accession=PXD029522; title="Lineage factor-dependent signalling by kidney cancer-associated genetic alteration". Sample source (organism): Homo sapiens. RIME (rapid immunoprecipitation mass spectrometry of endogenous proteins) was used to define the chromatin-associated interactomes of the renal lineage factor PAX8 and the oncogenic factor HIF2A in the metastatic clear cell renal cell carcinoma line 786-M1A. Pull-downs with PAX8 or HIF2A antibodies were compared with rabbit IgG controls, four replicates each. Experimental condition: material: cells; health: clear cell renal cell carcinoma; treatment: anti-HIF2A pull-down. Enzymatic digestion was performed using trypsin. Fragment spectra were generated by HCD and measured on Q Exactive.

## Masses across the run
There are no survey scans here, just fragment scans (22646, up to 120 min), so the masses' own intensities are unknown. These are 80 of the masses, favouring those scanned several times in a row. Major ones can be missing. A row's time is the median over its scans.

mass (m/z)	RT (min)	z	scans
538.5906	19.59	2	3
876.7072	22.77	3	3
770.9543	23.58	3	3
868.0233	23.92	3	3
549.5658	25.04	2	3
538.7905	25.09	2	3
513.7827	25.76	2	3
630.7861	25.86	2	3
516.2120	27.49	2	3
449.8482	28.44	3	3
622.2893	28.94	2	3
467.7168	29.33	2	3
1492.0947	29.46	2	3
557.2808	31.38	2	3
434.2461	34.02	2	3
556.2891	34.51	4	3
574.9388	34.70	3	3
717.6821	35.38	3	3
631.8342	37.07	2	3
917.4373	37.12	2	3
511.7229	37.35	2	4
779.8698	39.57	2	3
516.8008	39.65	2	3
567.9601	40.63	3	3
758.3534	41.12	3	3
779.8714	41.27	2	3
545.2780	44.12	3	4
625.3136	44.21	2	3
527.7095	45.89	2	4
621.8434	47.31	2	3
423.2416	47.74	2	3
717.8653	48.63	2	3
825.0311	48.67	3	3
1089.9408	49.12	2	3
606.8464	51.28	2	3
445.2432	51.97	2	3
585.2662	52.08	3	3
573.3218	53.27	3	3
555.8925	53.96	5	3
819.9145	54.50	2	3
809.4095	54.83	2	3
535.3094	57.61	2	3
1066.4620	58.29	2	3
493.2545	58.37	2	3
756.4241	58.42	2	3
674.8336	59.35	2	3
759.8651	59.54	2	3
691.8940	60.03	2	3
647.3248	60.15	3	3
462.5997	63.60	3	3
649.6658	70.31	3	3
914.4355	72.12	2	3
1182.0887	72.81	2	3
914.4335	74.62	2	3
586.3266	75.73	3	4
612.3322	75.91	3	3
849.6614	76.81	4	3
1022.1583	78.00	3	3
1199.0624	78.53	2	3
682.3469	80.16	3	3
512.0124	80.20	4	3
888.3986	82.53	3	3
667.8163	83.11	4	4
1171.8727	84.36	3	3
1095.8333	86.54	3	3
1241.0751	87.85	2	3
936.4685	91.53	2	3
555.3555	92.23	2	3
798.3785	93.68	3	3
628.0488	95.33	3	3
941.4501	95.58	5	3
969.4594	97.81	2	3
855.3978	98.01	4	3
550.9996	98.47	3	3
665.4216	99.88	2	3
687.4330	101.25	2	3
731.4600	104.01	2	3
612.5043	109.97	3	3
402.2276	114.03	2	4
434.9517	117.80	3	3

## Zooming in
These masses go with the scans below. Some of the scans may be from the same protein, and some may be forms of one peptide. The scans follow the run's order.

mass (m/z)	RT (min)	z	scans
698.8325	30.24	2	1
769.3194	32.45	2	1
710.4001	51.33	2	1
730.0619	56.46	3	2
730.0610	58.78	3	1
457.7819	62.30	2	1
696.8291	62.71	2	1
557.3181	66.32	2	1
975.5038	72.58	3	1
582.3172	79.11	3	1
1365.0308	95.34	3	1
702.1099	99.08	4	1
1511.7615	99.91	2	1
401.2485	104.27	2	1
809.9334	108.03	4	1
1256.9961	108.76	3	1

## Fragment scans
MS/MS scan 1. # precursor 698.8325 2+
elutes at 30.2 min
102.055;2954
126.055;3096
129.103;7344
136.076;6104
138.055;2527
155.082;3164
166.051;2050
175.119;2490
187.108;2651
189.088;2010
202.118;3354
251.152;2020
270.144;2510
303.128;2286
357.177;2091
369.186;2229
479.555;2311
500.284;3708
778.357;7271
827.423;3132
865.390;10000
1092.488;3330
Top hit: no reliable match

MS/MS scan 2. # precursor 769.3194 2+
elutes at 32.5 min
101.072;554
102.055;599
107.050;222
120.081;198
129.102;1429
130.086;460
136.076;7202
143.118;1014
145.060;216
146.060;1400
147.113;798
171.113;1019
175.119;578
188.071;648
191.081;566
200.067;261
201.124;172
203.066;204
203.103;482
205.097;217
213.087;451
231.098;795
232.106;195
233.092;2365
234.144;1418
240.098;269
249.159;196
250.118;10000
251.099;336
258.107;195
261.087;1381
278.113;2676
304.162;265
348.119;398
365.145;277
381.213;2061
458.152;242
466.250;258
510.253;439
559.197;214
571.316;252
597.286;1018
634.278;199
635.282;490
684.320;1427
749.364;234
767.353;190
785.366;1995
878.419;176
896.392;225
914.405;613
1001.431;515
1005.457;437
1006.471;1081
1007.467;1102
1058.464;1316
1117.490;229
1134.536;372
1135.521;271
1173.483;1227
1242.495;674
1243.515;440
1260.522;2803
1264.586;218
Top hit: NYSDGSETSSEFSK - 0.99
Assignments: {"imm(E)": 102.055, "imm(F)": 120.081, "y1-H2O": 129.102, "y1-NH3": 130.086, "imm(Y)": 136.076, "int. GS": 145.060, "y1": 147.113, "int. SD": 203.066, "int. ET-CO": 203.103, "int. ET-H2O": 213.087, "int. ET": 231.098, "y2": 234.144, "a2": 250.118, "b2-NH3": 261.087, "b2": 278.113, "b3-NH3": 348.119, "b3": 365.145, "y3": 381.213, "y4": 510.253, "y5": 597.286, "y6": 684.320, "y7-H2O": 767.353, "y7": 785.366, "y8-H2O": 896.392, "y8": 914.405, "y9": 1001.431, "y10": 1058.464, "y11": 1173.483, "y12-H2O": 1242.495, "y12": 1260.522}

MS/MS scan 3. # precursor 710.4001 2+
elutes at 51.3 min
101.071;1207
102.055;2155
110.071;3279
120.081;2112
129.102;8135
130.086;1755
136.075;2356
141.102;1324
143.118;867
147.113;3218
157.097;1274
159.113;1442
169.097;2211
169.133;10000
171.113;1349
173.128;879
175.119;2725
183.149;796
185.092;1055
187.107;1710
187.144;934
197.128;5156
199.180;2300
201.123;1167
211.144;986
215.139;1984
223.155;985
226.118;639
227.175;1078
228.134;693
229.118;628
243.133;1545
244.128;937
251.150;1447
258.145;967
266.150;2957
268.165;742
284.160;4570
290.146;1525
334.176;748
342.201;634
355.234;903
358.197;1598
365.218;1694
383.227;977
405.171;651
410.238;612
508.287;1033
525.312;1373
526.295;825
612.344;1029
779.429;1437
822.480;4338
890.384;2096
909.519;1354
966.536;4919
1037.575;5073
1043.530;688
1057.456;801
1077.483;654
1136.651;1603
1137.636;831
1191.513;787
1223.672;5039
Top hit: PVSVAGSPLSPGPVR - 0.99
Assignments: {"int. VA-CO": 143.118, "int. SP-CO": 157.097, "int. VS-CO": 159.113, "int. VS-H2O": 169.097, "a2": 169.133, "int. VA": 171.113, "int. LS-CO": 173.128, "y1": 175.119, "int. PL-CO": 183.149, "int. SP": 185.092, "int. VS": 187.107, "b2": 197.128, "int. LS": 201.123, "int. PL": 211.144, "int. VAG": 228.134, "int. SVA": 258.145, "b3-H2O": 266.150, "b3": 284.160, "a4": 355.234, "b4-H2O": 365.218, "b4": 383.227, "y5-NH3": 508.287, "y5": 525.312, "y6": 612.344, "y8": 822.480, "y9": 909.519, "y10": 966.536, "y11": 1037.575, "y12": 1136.651, "y13": 1223.672}

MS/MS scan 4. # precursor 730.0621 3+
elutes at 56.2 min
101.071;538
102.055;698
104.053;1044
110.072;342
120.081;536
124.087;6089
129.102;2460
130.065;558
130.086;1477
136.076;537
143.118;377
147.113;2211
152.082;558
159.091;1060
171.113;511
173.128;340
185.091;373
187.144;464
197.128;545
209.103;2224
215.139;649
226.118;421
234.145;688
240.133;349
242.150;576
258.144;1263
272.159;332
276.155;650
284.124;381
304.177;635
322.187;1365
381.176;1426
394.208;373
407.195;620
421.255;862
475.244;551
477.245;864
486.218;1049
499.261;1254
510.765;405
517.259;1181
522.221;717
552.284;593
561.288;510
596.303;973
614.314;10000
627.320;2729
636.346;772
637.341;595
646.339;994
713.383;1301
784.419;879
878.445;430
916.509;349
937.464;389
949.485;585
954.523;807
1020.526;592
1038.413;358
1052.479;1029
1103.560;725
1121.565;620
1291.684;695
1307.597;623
Top hit: VRQDQPPGAATLGLAVPPADSK - 0.99
Assignments: {"imm(Q)": 101.071, "b2-NH3 2+": 120.081, "y1-H2O": 129.102, "y1-NH3": 130.086, "int. LG-CO": 143.118, "y1": 147.113, "int. LG": 171.113, "int. TL-CO": 187.144, "int. VP": 197.128, "int. TL": 215.139, "int. QP": 226.118, "y2": 234.145, "int. GLA": 242.150, "int. TLG": 272.159, "int. PAD": 284.124, "int. PPAD": 381.176, "int. PPGAA": 394.208, "b9 2+": 475.244, "b4": 499.261, "b10 2+": 510.765, "y5": 517.259, "b11-H2O 2+": 552.284, "b11 2+": 561.288, "y6-H2O": 596.303, "y6": 614.314, "b5": 627.320, "b13-H2O 2+": 637.341, "b13 2+": 646.339, "y7": 713.383, "y8": 784.419, "b8": 878.445, "b9": 949.485, "y10": 954.523, "b10": 1020.526, "b11-H2O": 1103.560, "b11": 1121.565, "b13": 1291.684}

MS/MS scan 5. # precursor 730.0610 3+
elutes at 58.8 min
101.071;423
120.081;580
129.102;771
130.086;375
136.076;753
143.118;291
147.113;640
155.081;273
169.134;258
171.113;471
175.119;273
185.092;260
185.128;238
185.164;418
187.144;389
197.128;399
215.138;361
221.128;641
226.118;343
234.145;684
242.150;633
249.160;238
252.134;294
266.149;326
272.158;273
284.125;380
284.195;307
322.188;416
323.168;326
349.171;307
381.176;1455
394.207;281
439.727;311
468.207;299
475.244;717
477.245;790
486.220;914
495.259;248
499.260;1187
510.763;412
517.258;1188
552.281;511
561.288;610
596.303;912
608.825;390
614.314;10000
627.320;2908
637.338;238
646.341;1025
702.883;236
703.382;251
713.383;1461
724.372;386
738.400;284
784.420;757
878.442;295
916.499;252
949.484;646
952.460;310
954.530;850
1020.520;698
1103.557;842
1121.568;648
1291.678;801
The same precursor as scan 4, but 3 min later. Recurring here: that scan's b13 2+, y1, y2, y5, y6, y7, y8 and y10.
Top hit: VRQDQPPGAATLGLAVPPADSK - 0.99
Assignments: {"imm(Q)": 101.071, "b2-NH3 2+": 120.081, "y1-H2O": 129.102, "y1-NH3": 130.086, "int. LG-CO": 143.118, "y1": 147.113, "int. PG": 155.081, "int. VP-CO": 169.134, "int. LG": 171.113, "int. LA": 185.128, "int. TL-CO": 187.144, "int. VP": 197.128, "int. TL": 215.138, "int. QP": 226.118, "y2": 234.145, "int. GLA": 242.150, "int. PPG": 252.134, "int. PPA": 266.149, "int. TLG": 272.158, "int. PAD": 284.125, "int. LGL": 284.195, "y3": 349.171, "int. PPAD": 381.176, "int. PPGAA": 394.207, "b8 2+": 439.727, "int. PPADS": 468.207, "b9 2+": 475.244, "int. PPGAAT": 495.259, "b4": 499.260, "b10 2+": 510.763, "y5": 517.258, "b11-H2O 2+": 552.281, "b11 2+": 561.288, "y6-H2O": 596.303, "b12-H2O 2+": 608.825, "y6": 614.314, "b5": 627.320, "b13-H2O 2+": 637.338, "b13 2+": 646.341, "b14 2+": 702.883, "b14 2+ 13C": 703.382, "y7": 713.383, "b6": 724.372, "b15 2+": 738.400, "y8": 784.420, "b8": 878.442, "b9": 949.484, "y10": 954.530, "b10": 1020.520, "b11-H2O": 1103.557, "b11": 1121.568, "b13": 1291.678}

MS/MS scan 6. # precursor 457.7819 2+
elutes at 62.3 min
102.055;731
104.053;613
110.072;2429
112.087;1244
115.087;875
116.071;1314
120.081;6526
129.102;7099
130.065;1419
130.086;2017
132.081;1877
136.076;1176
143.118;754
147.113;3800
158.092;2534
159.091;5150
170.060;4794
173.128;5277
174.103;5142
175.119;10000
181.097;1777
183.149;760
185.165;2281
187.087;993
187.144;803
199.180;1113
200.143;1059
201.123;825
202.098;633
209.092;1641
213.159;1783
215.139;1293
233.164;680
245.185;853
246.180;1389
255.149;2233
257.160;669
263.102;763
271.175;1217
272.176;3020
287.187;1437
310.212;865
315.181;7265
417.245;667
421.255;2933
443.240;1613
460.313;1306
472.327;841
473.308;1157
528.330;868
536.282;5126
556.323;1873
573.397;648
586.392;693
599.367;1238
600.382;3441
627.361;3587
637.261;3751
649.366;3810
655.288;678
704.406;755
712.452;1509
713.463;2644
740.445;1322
Top hit: no confident match

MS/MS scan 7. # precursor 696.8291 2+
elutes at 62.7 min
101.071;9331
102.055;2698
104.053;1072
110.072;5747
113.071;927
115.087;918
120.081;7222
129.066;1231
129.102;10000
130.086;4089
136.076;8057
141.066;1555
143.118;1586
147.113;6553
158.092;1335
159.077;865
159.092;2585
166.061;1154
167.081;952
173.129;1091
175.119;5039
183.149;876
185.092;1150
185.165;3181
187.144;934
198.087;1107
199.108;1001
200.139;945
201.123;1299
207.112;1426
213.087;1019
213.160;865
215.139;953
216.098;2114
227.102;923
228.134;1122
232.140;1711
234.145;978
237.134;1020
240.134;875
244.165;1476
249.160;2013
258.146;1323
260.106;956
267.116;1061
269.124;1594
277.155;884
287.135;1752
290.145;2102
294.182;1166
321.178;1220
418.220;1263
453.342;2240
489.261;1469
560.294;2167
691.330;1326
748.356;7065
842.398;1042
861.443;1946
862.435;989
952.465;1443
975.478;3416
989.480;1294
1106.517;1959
Top hit: ASQMNLGMAAWGR - 0.99
Assignments: {"imm(Q)": 101.071, "imm(M)": 104.053, "b2-H2O": 141.066, "y1-NH3": 158.092, "b2": 159.077, "imm(W)": 159.092, "y1": 175.119, "y2": 232.140, "int. GMA": 260.106, "b3-H2O": 269.124, "b3": 287.135, "y3": 418.220, "y4": 489.261, "y5": 560.294, "y6": 691.330, "y7": 748.356, "y8": 861.443, "y9": 975.478, "y10": 1106.517}

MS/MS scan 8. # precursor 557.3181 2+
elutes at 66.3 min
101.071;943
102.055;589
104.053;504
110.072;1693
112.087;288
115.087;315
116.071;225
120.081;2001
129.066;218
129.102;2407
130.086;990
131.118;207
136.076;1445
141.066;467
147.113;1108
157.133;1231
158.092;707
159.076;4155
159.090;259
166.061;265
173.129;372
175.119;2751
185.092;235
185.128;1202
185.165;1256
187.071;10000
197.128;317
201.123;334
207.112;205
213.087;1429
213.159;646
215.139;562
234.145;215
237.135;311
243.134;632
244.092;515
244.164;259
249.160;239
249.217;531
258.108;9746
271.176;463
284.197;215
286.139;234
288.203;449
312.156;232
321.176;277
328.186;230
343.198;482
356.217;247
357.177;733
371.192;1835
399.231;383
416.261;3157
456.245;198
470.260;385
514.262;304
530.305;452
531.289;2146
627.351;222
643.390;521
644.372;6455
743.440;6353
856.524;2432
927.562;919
Top hit: DAALVLDQLR - 0.99
Assignments: {"imm(Q)": 101.071, "imm(R-NH3)": 112.087, "int. AL-CO": 157.133, "y1-NH3": 158.092, "a2": 159.076, "y1": 175.119, "int. AL": 185.128, "int. LV-CO": 185.165, "b2": 187.071, "int. LV": 213.159, "int. DQ": 244.092, "b3": 258.108, "y2-NH3": 271.176, "int. ALV": 284.197, "y2": 288.203, "int. VLD": 328.186, "a4": 343.198, "int. LDQ": 357.177, "b4": 371.192, "y3-NH3": 399.231, "y3": 416.261, "int. VLDQ": 456.245, "b5": 470.260, "y4-NH3": 514.262, "y4": 531.289, "y5-NH3": 627.351, "y5": 644.372, "y6": 743.440, "y7": 856.524, "y8": 927.562}

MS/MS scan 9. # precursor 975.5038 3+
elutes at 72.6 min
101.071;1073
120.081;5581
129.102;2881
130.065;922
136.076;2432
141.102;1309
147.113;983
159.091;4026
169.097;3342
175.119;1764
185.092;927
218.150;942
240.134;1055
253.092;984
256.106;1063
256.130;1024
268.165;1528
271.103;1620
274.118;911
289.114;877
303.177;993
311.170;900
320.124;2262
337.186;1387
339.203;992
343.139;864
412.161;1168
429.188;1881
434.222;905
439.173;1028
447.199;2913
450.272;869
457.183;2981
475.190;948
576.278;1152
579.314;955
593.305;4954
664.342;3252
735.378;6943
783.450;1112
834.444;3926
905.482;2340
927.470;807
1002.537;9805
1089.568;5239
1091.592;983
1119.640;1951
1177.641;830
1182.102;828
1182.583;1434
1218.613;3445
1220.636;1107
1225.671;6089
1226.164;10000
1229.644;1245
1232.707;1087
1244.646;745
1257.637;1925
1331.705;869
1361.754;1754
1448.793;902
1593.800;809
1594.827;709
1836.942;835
Top hit: GGSSWPGYVRPLPPAAIESPAVAAPAYSR - 0.90
Assignments: {"imm(Y)": 136.076, "int. PA-CO": 141.102, "imm(W)": 159.091, "int. PA": 169.097, "y1": 175.119, "int. SP": 185.092, "int. PAA": 240.134, "int. SW-H2O": 256.106, "int. SPA": 256.130, "int. PAV": 268.165, "b4-H2O": 271.103, "int. SW": 274.118, "b4": 289.114, "int. AAPA": 311.170, "int. PPAA": 337.186, "int. PAVA": 339.203, "a5": 447.199, "int. PPAAI": 450.272, "b5-H2O": 457.183, "b5": 475.190, "y5-NH3": 576.278, "int. PPAAIE": 579.314, "y5": 593.305, "y6": 664.342, "y7": 735.378, "y8": 834.444, "y9": 905.482, "y10": 1002.537, "y11": 1089.568, "y12": 1218.613, "y24 2+": 1225.671, "y24 2+ 13C": 1226.164, "a12": 1229.644, "b12": 1257.637, "y13": 1331.705}

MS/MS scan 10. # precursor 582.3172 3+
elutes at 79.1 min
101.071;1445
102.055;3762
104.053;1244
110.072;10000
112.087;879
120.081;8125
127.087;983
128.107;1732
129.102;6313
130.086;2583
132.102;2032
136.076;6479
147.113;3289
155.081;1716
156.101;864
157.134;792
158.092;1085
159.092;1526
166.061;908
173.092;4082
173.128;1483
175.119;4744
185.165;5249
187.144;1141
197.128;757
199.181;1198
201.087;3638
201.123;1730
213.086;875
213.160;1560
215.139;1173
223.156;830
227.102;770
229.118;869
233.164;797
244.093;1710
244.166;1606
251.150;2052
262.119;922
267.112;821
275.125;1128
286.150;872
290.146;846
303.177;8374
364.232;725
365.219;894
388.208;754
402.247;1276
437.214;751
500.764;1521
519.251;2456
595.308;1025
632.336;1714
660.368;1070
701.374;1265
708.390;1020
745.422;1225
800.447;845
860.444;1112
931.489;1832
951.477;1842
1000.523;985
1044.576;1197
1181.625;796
Top hit: AEIIHHLADLLTDQR - 0.99
Assignments: {"imm(Q)": 101.071, "imm(E)": 102.055, "imm(H)": 110.072, "imm(R-NH3)": 112.087, "y1-NH3": 158.092, "a2": 173.092, "y1": 175.119, "b2": 201.087, "y2-NH3": 286.150, "y2": 303.177, "int. IIH": 364.232, "int. IHH": 388.208, "int. HLAD": 437.214, "b9 2+": 500.764, "y4": 519.251, "y5": 632.336, "b6": 701.374, "y6": 745.422, "y7": 860.444, "y8": 931.489, "b9": 1000.523, "y9": 1044.576, "y10": 1181.625}

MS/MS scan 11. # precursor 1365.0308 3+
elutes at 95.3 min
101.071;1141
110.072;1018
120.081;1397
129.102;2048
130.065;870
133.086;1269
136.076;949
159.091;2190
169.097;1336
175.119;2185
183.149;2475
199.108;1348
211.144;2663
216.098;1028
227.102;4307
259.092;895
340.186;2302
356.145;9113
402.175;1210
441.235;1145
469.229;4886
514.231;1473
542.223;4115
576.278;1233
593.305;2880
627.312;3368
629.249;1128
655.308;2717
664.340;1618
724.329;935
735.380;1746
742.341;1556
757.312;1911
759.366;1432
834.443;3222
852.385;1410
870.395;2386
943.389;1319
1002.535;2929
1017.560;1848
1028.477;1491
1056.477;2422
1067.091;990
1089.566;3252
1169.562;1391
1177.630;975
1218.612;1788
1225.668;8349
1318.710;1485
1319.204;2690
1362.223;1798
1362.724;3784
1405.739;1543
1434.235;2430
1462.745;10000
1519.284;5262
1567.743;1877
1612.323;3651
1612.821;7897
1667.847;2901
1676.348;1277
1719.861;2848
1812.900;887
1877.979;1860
Compared with scan 9, this peptide measures about 1168.58 Da heavier. Shared peaks include that scan's y5, y6, y7, y8, y10, y11, y12 and y24 2+.
Top hit: LPEEWSQWLGGSSWPGYVRPLPPAAIESPAVAAPAYSR - 0.98
Assignments: {"imm(Q)": 101.071, "imm(Y)": 136.076, "imm(W)": 159.091, "int. PA": 169.097, "y1": 175.119, "a2": 183.149, "int. PE-CO": 199.108, "b2": 211.144, "int. SQ": 216.098, "int. PE": 227.102, "int. EE": 259.092, "b3": 340.186, "int. PEE": 356.145, "int. WSQ": 402.175, "a4": 441.235, "b4": 469.229, "int. PEEW": 542.223, "y5-NH3": 576.278, "y5": 593.305, "a5": 627.312, "b5": 655.308, "y6": 664.340, "b6-H2O": 724.329, "y7": 735.380, "b6": 742.341, "int. PEEWSQ": 757.312, "y8": 834.443, "b7-H2O": 852.385, "b7": 870.395, "y10": 1002.535, "y20 2+": 1017.560, "a8": 1028.477, "b8": 1056.477, "y21 2+": 1067.091, "y11": 1089.566, "b9": 1169.562, "y12": 1218.612, "y24 2+": 1225.668, "y25 2+": 1318.710, "y25 2+ 13C": 1319.204, "y26 2+": 1362.223, "y26 2+ 13C": 1362.724, "y27 2+": 1405.739, "y28 2+": 1434.235, "y29 2+": 1462.745, "y30 2+": 1519.284, "y31 2+": 1612.323, "y31 2+ 13C": 1612.821, "y17": 1667.847, "y32 2+": 1676.348, "y33 2+": 1719.861, "y34 2+": 1812.900, "y19": 1877.979}

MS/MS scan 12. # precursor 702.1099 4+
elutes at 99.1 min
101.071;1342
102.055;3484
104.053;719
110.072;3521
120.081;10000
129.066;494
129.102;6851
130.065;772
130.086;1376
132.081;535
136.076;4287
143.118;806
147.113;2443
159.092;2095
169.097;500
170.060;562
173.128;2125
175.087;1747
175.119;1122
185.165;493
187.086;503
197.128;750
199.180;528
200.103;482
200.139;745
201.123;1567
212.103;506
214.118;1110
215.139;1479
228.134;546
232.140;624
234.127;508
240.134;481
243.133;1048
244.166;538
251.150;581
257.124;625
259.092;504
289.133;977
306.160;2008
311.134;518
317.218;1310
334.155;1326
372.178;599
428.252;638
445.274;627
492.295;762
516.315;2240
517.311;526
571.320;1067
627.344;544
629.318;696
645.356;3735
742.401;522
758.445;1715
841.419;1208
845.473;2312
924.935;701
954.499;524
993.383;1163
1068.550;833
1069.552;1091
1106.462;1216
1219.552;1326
Top hit: KQDFDEDDILKELEELSLEAQGIK - 0.90
Assignments: {"imm(Q)": 101.071, "imm(E)": 102.055, "b2-H2O 2+": 120.081, "y1-H2O": 129.102, "y1-NH3": 130.086, "y1": 147.113, "b2-NH3": 240.134, "int. AQG": 257.124, "y3": 317.218, "int. ELE": 372.178, "y4-NH3": 428.252, "y4": 445.274, "y5": 516.315, "y6-H2O": 627.344, "y6": 645.356, "y7": 758.445, "y8": 845.473, "b8": 993.383, "b9": 1106.462, "b10": 1219.552}

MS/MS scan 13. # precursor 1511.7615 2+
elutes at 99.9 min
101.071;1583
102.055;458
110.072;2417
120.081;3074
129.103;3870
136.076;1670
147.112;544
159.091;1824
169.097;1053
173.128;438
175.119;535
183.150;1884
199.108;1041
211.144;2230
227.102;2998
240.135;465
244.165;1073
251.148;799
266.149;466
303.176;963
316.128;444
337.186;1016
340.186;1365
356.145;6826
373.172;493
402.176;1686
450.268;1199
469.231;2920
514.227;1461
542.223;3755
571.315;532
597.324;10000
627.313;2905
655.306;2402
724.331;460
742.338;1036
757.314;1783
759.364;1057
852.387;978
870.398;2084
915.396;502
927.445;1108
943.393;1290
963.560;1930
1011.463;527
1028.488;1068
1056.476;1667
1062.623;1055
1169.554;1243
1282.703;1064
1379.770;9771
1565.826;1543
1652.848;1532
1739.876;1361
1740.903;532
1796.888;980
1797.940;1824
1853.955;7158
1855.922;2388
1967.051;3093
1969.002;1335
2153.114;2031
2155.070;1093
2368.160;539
Relative to scan 11, the neutral mass is about 1070.56 Da lighter. Recurring here: that scan's b2, b3, b4, b5, b6, b7, b8 and b9.
Top hit: LPEEWSQWLGGSSWPGYVRPLPPAAIE - 0.99
Assignments: {"imm(Q)": 101.071, "imm(E)": 102.055, "imm(Y)": 136.076, "imm(W)": 159.091, "int. PA": 169.097, "a2": 183.150, "int. PE-CO": 199.108, "b2": 211.144, "int. PE": 227.102, "int. PAA": 240.135, "int. PPA": 266.149, "int. EW": 316.128, "int. PPAA": 337.186, "b3": 340.186, "int. PEE": 356.145, "int. WSQ": 402.176, "int. PPAAI": 450.268, "b4": 469.231, "int. PEEW": 542.223, "y6": 597.324, "a5": 627.313, "b5": 655.306, "b6-H2O": 724.331, "b6": 742.338, "int. PEEWSQ": 757.314, "b7-H2O": 852.387, "b7": 870.398, "y9": 963.560, "a8": 1028.488, "b8": 1056.476, "y10": 1062.623, "b9": 1169.554, "y12": 1282.703, "y13": 1379.770, "y14": 1565.826, "y18": 1853.955, "y19": 1967.051, "y20": 2153.114}

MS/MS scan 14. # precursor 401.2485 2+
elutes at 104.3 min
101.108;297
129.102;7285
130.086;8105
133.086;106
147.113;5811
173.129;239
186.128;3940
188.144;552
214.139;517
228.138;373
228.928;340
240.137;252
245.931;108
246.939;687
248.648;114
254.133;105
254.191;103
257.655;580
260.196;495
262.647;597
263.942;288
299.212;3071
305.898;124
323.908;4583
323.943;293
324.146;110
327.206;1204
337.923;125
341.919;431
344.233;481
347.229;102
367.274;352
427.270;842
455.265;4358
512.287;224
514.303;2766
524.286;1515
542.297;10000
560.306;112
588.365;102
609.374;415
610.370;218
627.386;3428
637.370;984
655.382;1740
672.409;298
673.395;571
Top hit: ARLNSIK - 0.60 or something else - 0.40
Assignments: {"imm(K)": 101.108, "y1-H2O": 129.102, "y1-NH3": 130.086, "y1": 147.113, "b4 2+": 228.138, "y2": 260.196, "b5-H2O 2+": 262.647, "y3": 347.229, "b4": 455.265, "a5": 514.303, "b5-H2O": 524.286, "b5": 542.297, "a6": 627.386, "b6-H2O": 637.370, "b6": 655.382}

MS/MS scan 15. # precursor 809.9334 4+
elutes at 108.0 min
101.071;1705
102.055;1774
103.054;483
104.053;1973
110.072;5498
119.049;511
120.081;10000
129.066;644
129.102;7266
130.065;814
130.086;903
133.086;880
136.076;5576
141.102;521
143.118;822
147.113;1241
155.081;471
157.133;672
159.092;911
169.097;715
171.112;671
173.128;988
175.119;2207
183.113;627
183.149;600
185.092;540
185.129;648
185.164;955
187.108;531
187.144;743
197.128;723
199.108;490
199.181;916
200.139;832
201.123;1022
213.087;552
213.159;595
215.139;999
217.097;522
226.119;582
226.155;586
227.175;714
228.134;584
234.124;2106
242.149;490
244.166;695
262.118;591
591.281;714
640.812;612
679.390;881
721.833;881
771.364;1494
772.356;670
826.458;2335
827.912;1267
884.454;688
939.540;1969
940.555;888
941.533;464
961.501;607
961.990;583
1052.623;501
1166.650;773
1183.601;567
Top hit: NFSDEIRHNLSEVLLATMNILFTQFKR - 0.90
Assignments: {"imm(Q)": 101.071, "imm(E)": 102.055, "imm(M)": 104.053, "imm(H)": 110.072, "imm(F)": 120.081, "int. LA-CO": 157.133, "int. LS-CO": 173.128, "y1": 175.119, "int. LS-H2O": 183.113, "int. LA": 185.129, "int. VL-CO": 185.164, "int. LL-CO": 199.181, "int. NL-CO": 200.139, "int. LS": 201.123, "int. VL": 213.159, "int. LL": 227.175, "int. NL": 228.134, "a2": 234.124, "b2": 262.118, "y5": 679.390, "b12 2+": 721.833, "b13 2+": 771.364, "y6": 826.458, "b14 2+": 827.912, "b15 2+": 884.454, "y7": 939.540, "b17-H2O 2+": 961.501, "b17-NH3 2+": 961.990, "y8": 1052.623}

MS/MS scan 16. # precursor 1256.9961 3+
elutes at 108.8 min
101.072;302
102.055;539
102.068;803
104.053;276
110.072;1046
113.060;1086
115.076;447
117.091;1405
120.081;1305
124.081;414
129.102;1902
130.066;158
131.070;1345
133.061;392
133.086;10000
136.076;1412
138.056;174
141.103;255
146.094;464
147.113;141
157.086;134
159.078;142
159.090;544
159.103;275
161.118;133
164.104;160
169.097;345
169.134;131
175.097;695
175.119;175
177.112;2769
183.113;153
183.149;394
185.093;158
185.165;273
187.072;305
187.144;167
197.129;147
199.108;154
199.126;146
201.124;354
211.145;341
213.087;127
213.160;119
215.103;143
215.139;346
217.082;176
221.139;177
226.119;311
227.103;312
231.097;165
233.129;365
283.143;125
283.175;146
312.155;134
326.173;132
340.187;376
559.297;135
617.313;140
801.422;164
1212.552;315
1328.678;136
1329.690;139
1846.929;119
Top hit: KGNYAERVGAGAPVYM[Oxidation]AAVLEYLTAEILELAGNAAR as its M+1 isotope - 0.50 or KGNYAERVGAGAP[Oxidation]VYMAAVLEYLTAEILELAGNAAR as its M+1 isotope - 0.05 or something else - 0.45
The peaks do not settle the modification site.
Assignments for the first candidate: {"imm(E)": 102.055, "imm(M)": 104.053, "imm(Y)": 136.076, "y3 2+": 159.103, "b2-NH3": 169.097, "y1": 175.119, "b3-NH3": 283.143, "y6": 559.297, "y8": 801.422}

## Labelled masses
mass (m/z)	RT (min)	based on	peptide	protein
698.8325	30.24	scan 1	unknown	-
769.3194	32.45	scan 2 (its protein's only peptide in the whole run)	NYSDGSETSSEFSK	OSBPL3 (rests on one peptide)
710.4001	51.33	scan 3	PVSVAGSPLSPGPVR	IRS2
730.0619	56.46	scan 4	VRQDQPPGAATLGLAVPPADSK	ANKS3
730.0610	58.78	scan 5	VRQDQPPGAATLGLAVPPADSK	ANKS3
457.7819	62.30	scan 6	unknown	-
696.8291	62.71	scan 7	ASQMNLGMAAWGR	PKN3
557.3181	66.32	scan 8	DAALVLDQLR	ANKS3
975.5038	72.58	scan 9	GGSSWPGYVRPLPPAAIESPAVAAPAYSR	HSPB1
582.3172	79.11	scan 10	AEIIHHLADLLTDQR	ALDH18A1
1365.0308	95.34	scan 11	LPEEWSQWLGGSSWPGYVRPLPPAAIESPAVAAPAYSR	HSPB1
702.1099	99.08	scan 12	KQDFDEDDILKELEELSLEAQGIK	EIF5B
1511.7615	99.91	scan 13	LPEEWSQWLGGSSWPGYVRPLPPAAIE	HSPB1
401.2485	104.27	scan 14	ARLNSIK (uncertain)	-
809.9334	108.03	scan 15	NFSDEIRHNLSEVLLATMNILFTQFKR	NUP93
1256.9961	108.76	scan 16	KGNYAERVGAGAPVYM[Oxidation]AAVLEYLTAEILELAGNAAR as its M+1 isotope (uncertain)	H2AC18 (or a close relative), if the peptide is right

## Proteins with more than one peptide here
- Scans 4, 5 and 8: 2 peptides of Ankyrin repeat and SAM domain-containing protein 3 (ANKS3, Q6ZW76). These scans cover residues 566-575 and 585-606 of its 656 residues.
- Scans 9, 11 and 13: 3 peptides of Heat shock protein beta-1 (HSPB1, P04792). These scans cover residues 38-75 of its 205 residues.